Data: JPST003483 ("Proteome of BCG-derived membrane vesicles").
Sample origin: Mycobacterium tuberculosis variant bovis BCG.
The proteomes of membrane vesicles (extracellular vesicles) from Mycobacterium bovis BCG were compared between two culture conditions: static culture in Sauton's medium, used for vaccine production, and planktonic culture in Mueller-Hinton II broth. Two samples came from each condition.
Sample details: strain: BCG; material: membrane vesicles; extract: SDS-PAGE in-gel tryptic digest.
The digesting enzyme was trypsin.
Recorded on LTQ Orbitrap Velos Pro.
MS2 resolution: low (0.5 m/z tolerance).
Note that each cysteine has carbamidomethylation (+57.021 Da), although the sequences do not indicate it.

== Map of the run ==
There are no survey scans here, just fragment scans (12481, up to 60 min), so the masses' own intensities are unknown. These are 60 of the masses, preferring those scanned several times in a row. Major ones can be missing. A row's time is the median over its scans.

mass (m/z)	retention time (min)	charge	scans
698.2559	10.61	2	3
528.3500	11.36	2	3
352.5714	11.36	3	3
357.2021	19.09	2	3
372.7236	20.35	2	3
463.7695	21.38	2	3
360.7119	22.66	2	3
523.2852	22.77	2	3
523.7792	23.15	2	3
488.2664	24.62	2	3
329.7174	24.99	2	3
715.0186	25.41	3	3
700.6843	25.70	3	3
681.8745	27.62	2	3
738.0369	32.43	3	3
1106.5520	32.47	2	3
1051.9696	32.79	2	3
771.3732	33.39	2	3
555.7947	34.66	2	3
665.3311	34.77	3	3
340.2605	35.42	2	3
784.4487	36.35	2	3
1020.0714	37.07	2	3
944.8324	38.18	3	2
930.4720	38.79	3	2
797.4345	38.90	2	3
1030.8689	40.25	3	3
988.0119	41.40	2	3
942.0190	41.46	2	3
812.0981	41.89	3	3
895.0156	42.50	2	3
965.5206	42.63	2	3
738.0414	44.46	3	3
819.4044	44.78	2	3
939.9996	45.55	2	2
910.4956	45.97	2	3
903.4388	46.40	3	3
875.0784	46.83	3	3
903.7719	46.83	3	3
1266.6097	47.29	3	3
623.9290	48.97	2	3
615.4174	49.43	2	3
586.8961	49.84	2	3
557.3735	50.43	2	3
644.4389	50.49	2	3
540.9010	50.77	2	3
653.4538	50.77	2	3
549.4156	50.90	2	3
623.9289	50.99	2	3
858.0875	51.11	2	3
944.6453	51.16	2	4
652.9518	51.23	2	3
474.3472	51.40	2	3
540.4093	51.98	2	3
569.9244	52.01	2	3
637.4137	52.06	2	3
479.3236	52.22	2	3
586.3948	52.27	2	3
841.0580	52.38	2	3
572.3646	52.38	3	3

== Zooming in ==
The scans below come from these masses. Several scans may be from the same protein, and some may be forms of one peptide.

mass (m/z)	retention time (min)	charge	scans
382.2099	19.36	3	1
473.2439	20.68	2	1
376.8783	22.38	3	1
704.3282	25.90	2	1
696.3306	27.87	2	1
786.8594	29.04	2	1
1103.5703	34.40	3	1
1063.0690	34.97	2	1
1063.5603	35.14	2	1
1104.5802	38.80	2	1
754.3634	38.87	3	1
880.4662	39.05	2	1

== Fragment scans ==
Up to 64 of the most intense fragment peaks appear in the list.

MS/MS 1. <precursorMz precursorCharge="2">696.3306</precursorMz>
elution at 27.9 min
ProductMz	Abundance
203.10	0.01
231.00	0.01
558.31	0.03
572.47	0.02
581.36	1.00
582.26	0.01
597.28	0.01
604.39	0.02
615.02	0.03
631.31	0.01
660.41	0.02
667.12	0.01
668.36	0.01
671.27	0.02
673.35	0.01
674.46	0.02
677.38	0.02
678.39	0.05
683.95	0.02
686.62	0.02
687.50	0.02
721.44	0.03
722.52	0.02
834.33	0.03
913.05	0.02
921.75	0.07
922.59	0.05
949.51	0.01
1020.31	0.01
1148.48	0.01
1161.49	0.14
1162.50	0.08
Plausible peptides:
  MVPDDLYGEQPK 0.99
From: Probable arabinosyltransferase B (embB, P9WNL7)
Annotated peaks:
  581.36 y10++
  671.27 b6+
  687.50 parent-H2O++
  721.44 y6+
  1148.48 b10+
  1161.49 y10+
  1162.50 y10+ iso1

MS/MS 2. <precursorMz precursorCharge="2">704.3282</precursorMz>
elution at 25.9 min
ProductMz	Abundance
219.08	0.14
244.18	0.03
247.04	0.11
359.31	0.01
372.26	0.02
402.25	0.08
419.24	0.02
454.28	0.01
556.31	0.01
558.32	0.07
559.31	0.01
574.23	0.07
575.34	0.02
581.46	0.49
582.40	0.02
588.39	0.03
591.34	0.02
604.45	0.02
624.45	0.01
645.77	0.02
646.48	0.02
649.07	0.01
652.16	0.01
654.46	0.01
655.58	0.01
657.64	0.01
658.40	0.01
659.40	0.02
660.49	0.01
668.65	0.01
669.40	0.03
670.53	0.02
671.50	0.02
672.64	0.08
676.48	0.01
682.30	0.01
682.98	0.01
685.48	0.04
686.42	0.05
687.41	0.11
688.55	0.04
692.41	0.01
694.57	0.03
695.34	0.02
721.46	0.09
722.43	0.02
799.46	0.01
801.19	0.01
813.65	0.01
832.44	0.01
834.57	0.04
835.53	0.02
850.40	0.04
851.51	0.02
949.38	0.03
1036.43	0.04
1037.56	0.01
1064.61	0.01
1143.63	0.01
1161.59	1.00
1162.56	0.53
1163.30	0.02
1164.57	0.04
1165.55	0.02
Compared with scan 1, the neutral mass is about 16.00 Da heavier. Recurring here: that scan's y6+, y10+ and y10++. Moved by the same mass: scan 1's b6+ to 687.41, b10+ to 1164.57.
Plausible peptides:
  M(ox)VPDDLYGEQPK 0.99
From: Probable arabinosyltransferase B (embB, P9WNL7)
Annotated peaks:
  219.08 a2+
  244.18 y2+
  247.04 b2+
  372.26 y3+
  558.32 y5+
  559.31 y5+ iso1
  574.23 b5+
  575.34 b5+ iso1
  581.46 y10++
  669.40 b6-H2O+
  687.41 b6+
  688.55 b6+ iso1
  721.46 y6+
  722.43 y6+ iso1
  834.57 y7+
  835.53 y7+ iso1
  850.40 b7+
  851.51 b7+ iso1
  949.38 y8+
  1036.43 b9+
  1037.56 b9+ iso1
  1161.59 y10+
  1162.56 y10+ iso1
  1164.57 b10+
  1165.55 b10+ iso1

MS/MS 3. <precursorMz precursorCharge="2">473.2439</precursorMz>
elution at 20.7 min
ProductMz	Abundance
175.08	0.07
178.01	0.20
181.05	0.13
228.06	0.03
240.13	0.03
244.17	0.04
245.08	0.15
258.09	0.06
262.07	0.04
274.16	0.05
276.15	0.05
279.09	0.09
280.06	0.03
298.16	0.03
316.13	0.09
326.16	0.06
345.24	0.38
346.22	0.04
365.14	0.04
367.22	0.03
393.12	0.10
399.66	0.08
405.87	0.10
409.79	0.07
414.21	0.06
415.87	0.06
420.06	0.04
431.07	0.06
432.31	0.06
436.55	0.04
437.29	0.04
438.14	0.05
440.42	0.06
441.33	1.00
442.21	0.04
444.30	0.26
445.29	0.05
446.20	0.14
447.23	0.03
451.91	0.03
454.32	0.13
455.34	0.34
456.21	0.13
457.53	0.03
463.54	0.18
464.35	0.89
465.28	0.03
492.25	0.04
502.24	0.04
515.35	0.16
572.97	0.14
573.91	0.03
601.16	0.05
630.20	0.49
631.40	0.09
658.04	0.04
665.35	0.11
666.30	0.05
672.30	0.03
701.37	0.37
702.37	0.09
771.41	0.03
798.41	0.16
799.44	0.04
Plausible peptides:
  M(ox)PADAVAVR 0.99
From: Probable arabinosyltransferase B (embB, P9WNL7)
Annotated peaks:
  175.08 y1+
  245.08 b2+
  274.16 y2+
  298.16 b3-H2O+
  316.13 b3+
  345.24 y3+
  399.66 y8++
  431.07 b4+
  444.30 y4+
  445.29 y4+ iso1
  464.35 parent-H2O++
  502.24 b5+
  515.35 y5+
  601.16 b6+
  630.20 y6+
  672.30 b7+
  701.37 y7+
  702.37 y7+ iso1
  771.41 b8+
  798.41 y8+
  799.44 y8+ iso1

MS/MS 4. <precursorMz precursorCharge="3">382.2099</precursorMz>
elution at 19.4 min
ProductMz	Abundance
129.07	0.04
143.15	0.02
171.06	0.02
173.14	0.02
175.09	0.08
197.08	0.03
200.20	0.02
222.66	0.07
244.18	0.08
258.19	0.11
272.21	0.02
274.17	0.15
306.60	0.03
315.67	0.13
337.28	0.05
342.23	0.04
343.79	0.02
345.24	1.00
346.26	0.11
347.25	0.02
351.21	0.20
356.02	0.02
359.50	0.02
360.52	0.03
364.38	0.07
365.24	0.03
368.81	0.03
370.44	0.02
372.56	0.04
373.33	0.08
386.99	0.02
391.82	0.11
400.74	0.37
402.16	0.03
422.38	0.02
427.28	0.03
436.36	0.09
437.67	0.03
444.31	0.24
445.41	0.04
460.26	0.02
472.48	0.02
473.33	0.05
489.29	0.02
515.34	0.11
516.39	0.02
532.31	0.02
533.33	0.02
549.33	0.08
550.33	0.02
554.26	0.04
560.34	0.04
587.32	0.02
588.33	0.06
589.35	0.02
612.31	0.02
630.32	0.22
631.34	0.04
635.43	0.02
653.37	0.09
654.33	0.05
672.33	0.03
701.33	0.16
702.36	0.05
Relative to scan 3, this peptide measures about 199.13 Da heavier. Recurring here: scan 3's y1+, y2+, y3+ and y4+.
Plausible peptides:
  AKM(ox)PADAVAVR 0.99
From: Probable arabinosyltransferase B (embB, P9WNL7)
Annotated peaks:
  175.09 y1+
  258.19 y5++ or b5++
  274.17 y2+
  315.67 b6++ or y6++
  345.24 y3+
  351.21 y7++ or b7++
  391.82 b8-H2O++
  400.74 b8++
  436.36 b9++
  444.31 y4+
  445.41 y4+ iso1
  473.33 y9++
  515.34 y5+ or b5+
  630.32 y6+ or b6+
  701.33 b7+ or y7+

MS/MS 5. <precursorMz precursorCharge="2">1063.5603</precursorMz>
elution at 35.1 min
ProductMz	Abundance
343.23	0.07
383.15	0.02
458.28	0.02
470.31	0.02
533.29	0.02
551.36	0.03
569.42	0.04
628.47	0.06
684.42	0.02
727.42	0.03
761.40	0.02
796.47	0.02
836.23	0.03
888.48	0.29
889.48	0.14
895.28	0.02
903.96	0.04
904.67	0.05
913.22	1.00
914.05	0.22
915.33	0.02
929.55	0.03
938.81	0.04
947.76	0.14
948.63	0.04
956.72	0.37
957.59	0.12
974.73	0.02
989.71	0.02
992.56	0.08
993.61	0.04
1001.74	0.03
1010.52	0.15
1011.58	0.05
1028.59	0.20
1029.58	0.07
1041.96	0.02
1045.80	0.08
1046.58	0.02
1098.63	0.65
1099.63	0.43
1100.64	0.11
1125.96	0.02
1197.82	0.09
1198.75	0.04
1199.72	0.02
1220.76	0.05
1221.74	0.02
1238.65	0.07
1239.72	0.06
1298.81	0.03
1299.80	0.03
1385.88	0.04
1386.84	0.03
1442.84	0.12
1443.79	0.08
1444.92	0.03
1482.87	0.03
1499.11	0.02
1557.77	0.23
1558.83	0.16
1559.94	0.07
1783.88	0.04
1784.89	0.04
Plausible peptides:
  LTSPGIN(deam)GSTVPLPYGLDPAR 0.98
From: Probable arabinosyltransferase B (embB, P9WNL7)
Annotated peaks:
  343.23 y3+
  458.28 y4+
  551.36 b6-H2O+
  569.42 b6+
  628.47 y6+
  684.42 b7+
  888.48 y8+
  889.48 y8+ iso1
  903.96 y18-H2O++
  913.22 y18++
  929.55 b10+
  947.76 y19-H2O++
  956.72 y19++
  1001.74 y9+
  1010.52 b11-H2O+
  1028.59 b11+
  1029.58 b11+ iso1
  1098.63 y10+
  1099.63 y10+ iso1
  1197.82 y11+
  1198.75 y11+ iso1
  1220.76 b13-H2O+
  1238.65 b13+
  1239.72 b13+ iso1
  1298.81 y12+
  1299.80 y12+ iso1
  1385.88 y13+
  1386.84 y13+ iso1
  1442.84 y14+
  1443.79 y14+ iso1
  1557.77 y15+
  1558.83 y15+ iso1
  1783.88 b18+
  1784.89 b18+ iso1

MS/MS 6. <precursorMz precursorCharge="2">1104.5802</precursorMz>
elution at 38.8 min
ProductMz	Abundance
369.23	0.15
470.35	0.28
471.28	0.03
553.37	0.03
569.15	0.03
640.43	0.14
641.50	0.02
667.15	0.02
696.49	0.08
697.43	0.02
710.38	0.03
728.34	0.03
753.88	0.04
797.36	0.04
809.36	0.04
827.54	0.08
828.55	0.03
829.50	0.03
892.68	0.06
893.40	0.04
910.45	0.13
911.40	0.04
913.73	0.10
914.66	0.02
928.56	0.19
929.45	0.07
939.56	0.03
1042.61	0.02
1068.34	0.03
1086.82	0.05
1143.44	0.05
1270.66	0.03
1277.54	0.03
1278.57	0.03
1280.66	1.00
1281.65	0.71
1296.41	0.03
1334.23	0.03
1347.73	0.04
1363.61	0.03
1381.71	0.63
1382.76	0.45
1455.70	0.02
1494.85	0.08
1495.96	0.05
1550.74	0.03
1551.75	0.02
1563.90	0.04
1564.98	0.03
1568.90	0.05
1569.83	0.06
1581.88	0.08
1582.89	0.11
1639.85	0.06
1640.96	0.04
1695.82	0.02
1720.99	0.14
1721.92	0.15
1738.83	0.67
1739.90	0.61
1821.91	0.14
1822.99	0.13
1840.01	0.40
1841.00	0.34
Plausible peptides:
  VVAEDLSLTPEDWIAVTPPR 0.99
From: Probable arabinosyltransferase B (embB, P9WNL7)
Annotated peaks:
  369.23 y3+
  470.35 y4+
  471.28 y4+ iso1
  640.43 y6+
  641.50 y6+ iso1
  696.49 b7-H2O+
  809.36 b8-H2O+
  827.54 b8+
  828.55 b8+ iso1
  910.45 b9-H2O+
  911.40 b9-H2O+ iso1
  928.56 b9+
  929.45 b9+ iso1
  939.56 y8+
  1280.66 y11+
  1281.65 y11+ iso1
  1381.71 y12+
  1382.76 y12+ iso1
  1455.70 b13+
  1494.85 y13+
  1495.96 y13+ iso1
  1550.74 b14-H2O+
  1551.75 b14-H2O+ iso1
  1563.90 y14-H2O+
  1564.98 y14-H2O+ iso1
  1568.90 b14+
  1569.83 b14+ iso1
  1581.88 y14+
  1639.85 b15+
  1640.96 b15+ iso1
  1720.99 b16-H2O+
  1721.92 b16-H2O+ iso1
  1738.83 b16+
  1739.90 b16+ iso1
  1821.91 b17-H2O+
  1822.99 b17-H2O+ iso1
  1840.01 b17+
  1841.00 b17+ iso1

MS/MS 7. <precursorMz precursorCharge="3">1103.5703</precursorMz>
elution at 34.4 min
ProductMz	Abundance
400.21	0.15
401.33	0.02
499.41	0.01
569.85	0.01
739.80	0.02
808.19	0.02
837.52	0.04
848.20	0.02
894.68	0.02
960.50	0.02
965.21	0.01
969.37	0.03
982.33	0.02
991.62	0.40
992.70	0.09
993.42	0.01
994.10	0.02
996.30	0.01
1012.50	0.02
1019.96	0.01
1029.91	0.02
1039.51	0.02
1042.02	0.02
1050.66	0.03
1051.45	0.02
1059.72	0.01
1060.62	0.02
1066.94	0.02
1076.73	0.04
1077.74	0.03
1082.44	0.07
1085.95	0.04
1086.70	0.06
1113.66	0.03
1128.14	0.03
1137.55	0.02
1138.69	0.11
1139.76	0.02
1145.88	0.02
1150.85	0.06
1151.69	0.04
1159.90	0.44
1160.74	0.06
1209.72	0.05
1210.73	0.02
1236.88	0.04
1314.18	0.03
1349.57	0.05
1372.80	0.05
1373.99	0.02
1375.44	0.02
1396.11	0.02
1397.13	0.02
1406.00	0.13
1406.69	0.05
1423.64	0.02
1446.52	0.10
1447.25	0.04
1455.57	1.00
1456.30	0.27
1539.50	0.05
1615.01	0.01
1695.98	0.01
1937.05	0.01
Plausible peptides:
  IAGNSVLHGYTPGQTVVLEYAM(ox)PGPGALVPAGR 0.90
From: Probable arabinosyltransferase B (embB, P9WNL7)
Annotated peaks:
  400.21 y4+
  401.33 y4+ iso1
  837.52 y9+
  894.68 y10+
  991.62 y11+
  992.70 y11+ iso1
  1113.66 b11+
  1138.69 y12+
  1139.76 y12+ iso1
  1150.85 b22-H2O++
  1159.90 b22++
  1209.72 y13+
  1210.73 b12+
  1236.88 b24++
  1372.80 y14+
  1373.99 y14+ iso1
  1406.00 b28++
  1446.52 b29-H2O++
  1455.57 b29++
  1539.50 b31++
  1937.05 b19+

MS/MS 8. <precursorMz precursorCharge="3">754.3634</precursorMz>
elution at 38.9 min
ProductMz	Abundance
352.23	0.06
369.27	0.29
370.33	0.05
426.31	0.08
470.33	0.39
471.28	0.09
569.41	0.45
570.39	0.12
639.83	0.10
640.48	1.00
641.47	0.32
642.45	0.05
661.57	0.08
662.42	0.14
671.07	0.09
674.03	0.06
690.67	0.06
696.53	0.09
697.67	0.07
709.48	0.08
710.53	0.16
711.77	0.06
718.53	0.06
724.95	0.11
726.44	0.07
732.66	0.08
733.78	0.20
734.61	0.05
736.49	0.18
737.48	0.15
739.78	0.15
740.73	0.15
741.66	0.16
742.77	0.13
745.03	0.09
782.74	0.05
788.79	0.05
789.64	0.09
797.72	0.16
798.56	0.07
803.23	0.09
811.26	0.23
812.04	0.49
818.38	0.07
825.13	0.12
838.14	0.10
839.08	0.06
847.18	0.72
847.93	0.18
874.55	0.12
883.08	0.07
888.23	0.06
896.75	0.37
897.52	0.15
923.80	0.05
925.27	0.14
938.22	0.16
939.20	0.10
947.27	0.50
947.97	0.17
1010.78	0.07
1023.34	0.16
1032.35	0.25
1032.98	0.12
Plausible peptides:
  VVAEDLSLTPEDWIAVTPPR with an iron(III) ion in place of three protons (+52.911 Da) (unlocalised) 0.40
From: Probable arabinosyltransferase B (embB, P9WNL7), if the peptide is right
Annotated peaks:
  352.23 y3-NH3+
  369.27 y3+
  370.33 y3+ iso1
  470.33 y4+
  471.28 y4+ iso1
  569.41 y5+
  570.39 y5+ iso1
  640.48 y6+
  641.47 y6+ iso1
  736.49 y7-NH3+
  811.26 b14++
  838.14 b15-H2O++
  847.18 b15++
  874.55 y15++
  896.75 b16++
  938.22 b17-H2O++
  947.27 b17++
  1032.35 y18++

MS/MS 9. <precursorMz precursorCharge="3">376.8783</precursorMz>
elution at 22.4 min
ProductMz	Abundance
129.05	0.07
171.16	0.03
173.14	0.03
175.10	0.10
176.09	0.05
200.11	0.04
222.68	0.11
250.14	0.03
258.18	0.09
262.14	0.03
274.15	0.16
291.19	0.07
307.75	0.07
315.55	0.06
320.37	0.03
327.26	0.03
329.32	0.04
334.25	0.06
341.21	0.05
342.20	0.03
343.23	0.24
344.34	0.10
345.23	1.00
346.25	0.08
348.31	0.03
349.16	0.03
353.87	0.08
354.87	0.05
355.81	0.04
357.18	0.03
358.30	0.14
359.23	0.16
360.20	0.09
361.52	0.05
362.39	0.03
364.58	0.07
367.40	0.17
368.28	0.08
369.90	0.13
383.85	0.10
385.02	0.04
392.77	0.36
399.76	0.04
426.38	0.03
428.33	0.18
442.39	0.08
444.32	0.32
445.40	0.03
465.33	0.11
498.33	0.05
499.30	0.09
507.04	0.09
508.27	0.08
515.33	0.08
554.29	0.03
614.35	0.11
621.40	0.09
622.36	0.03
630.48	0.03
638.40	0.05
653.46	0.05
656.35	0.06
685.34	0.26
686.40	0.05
Against scan 4, the neutral mass is about 15.99 Da lighter. Shared peaks include that scan's y1+, y2+, y3+ and y4+. Shifted by that mass, divided by the ion's charge: that scan's b8++ to 392.77, y9++ to 465.33.
Plausible peptides:
  AKMPADAVAVR 0.99
From: Probable arabinosyltransferase B (embB, P9WNL7)
Annotated peaks:
  175.10 y1+
  200.11 b2+
  222.68 y4++
  258.18 y5++
  274.15 y2+
  327.26 y3-H2O+
  343.23 b7++
  345.23 y3+
  383.85 b8-H2O++
  392.77 b8++
  399.76 y8++
  428.33 b4+ or b9++
  444.32 y4+
  445.40 y4+ iso1
  465.33 y9++
  499.30 b5+
  515.33 y5+
  614.35 b6+
  685.34 b7+
  686.40 b7+ iso1

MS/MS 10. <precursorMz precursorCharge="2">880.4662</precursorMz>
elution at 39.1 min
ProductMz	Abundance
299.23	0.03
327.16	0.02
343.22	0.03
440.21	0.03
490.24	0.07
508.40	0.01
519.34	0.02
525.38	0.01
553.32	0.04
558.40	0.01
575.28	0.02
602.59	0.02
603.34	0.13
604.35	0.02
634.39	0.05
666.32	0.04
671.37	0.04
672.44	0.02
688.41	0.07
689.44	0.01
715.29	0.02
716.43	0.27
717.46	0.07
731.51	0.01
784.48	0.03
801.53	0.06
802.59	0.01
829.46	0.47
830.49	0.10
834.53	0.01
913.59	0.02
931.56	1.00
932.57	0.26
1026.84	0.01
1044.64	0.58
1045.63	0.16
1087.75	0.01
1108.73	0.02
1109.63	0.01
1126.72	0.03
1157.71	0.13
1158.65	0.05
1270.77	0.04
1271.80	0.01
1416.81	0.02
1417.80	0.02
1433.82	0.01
Plausible peptides:
  YYYLILPTVDGSLSR 0.99
From: Probable arabinosyltransferase B (embB, P9WNL7)
Annotated peaks:
  299.23 a2+
  327.16 b2+
  490.24 b3+
  519.34 y5+
  575.28 a4+
  603.34 b4+
  604.35 b4+ iso1
  634.39 y6+
  688.41 a5+
  715.29 y7-H2O+
  716.43 b5+
  801.53 a6+
  829.46 b6+
  830.49 b6+ iso1
  931.56 y9+
  932.57 y9+ iso1
  1044.64 y10+
  1045.63 y10+ iso1
  1126.72 b9+
  1157.71 y11+
  1158.65 y11+ iso1
  1416.81 y13-NH3+
  1417.80 y13-NH3+ iso1

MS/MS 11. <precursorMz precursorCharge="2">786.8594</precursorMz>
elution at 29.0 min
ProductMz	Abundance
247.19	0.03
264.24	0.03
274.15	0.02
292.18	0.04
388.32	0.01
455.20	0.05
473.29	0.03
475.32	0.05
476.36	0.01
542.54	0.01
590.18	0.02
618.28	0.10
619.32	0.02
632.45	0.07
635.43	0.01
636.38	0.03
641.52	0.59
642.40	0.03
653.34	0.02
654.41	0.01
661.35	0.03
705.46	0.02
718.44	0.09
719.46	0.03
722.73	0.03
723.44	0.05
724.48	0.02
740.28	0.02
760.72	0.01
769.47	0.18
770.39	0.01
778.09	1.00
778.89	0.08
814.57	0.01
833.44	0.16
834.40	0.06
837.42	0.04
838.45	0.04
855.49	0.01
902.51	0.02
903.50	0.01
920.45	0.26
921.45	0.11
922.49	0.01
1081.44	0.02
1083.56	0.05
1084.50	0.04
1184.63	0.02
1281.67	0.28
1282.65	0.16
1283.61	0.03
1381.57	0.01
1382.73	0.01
Plausible peptides:
  QYPTYSN(deam)GWSNVR 0.99
From: Probable arabinosyltransferase B (embB, P9WNL7)
Annotated peaks:
  264.24 a2+
  292.18 b2+
  388.32 y3+
  473.29 b4-NH3+
  475.32 y4+
  476.36 y4+ iso1
  632.45 y11-H2O++
  636.38 b5-NH3+
  641.52 y11++
  653.34 b5+
  654.41 b5+ iso1
  661.35 y5+
  718.44 y6+
  719.46 y6+ iso1
  723.44 b6-NH3+
  724.48 b6-NH3+ iso1
  740.28 b6+
  778.09 parent-H2O++
  833.44 y7+
  834.40 y7+ iso1
  837.42 b7-H2O+
  855.49 b7+
  902.51 y8-H2O+
  920.45 y8+
  921.45 y8+ iso1
  1081.44 b9-NH3+
  1083.56 y9+
  1084.50 y9+ iso1
  1281.67 y11+
  1282.65 y11+ iso1
  1381.57 b12-NH3+
  1382.73 b12-NH3+ iso1

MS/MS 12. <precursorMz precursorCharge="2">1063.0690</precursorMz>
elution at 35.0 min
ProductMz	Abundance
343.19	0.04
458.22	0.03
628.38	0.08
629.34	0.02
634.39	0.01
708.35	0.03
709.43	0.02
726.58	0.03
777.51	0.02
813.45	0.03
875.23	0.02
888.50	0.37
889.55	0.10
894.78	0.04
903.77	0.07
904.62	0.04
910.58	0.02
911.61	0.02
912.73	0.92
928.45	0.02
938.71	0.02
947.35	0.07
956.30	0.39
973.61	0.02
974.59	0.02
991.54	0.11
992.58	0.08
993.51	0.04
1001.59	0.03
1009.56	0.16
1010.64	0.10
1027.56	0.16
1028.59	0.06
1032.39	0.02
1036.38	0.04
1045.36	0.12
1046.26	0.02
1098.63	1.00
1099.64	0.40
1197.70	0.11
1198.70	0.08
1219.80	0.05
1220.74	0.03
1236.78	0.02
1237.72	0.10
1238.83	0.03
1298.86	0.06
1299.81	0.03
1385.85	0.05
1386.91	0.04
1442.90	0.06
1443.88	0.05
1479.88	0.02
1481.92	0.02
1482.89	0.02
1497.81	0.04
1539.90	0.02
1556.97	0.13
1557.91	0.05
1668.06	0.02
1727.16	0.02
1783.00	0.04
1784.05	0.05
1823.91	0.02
Compared with scan 5, this peptide measures about 0.98 Da lighter. Recurring here: scan 5's y9+, y10+, y11+, y12+, y13+, y14+, y18++ and y19++.
Plausible peptides:
  LTSPGINGSTVPLPYGLDPAR 0.99
From: Probable arabinosyltransferase B (embB, P9WNL7)
Annotated peaks:
  343.19 y3+
  458.22 y4+
  628.38 y6+
  629.34 y6+ iso1
  888.50 y8+
  889.55 y8+ iso1
  910.58 b10-H2O+
  912.73 y18++
  928.45 b10+
  956.30 y19++
  1001.59 y9+
  1009.56 b11-H2O+
  1010.64 b11-H2O+ iso1
  1027.56 b11+
  1028.59 b11+ iso1
  1098.63 y10+
  1099.64 y10+ iso1
  1197.70 y11+
  1198.70 y11+ iso1
  1219.80 b13-H2O+
  1237.72 b13+
  1238.83 b13+ iso1
  1298.86 y12+
  1299.81 y12+ iso1
  1385.85 y13+
  1386.91 y13+ iso1
  1442.90 y14+
  1443.88 y14+ iso1
  1479.88 b15-H2O+
  1497.81 b15+
  1556.97 y15+
  1557.91 y15+ iso1
  1668.06 b17+
  1783.00 b18+
  1784.05 b18+ iso1

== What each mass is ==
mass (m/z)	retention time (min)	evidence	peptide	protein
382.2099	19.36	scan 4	AKM(ox)PADAVAVR	embB
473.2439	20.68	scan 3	M(ox)PADAVAVR	embB
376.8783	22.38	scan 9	AKMPADAVAVR	embB
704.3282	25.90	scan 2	M(ox)VPDDLYGEQPK	embB
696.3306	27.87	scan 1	MVPDDLYGEQPK	embB
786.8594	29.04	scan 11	QYPTYSN(deam)GWSNVR	embB
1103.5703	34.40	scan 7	IAGNSVLHGYTPGQTVVLEYAM(ox)PGPGALVPAGR	embB
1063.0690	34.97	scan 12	LTSPGINGSTVPLPYGLDPAR	embB
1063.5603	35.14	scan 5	LTSPGIN(deam)GSTVPLPYGLDPAR	embB
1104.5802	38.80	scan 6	VVAEDLSLTPEDWIAVTPPR	embB
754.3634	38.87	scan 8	VVAEDLSLTPEDWIAVTPPR, carrying an iron(III) ion in place of three protons (+52.911 Da) at an undetermined site (only a guess)	embB, if the peptide is right
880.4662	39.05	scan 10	YYYLILPTVDGSLSR	embB

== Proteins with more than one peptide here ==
- Scans 1, 2, 3, 4, 5, 6, 7, 9, 10, 11 and 12: 8 peptides of Probable arabinosyltransferase B (embB, P9WNL7). These scans cover residues 525-539, 729-741, 821-841, 883-927 and 937-967 of its 1098 residues. Scan 8 may belong here too.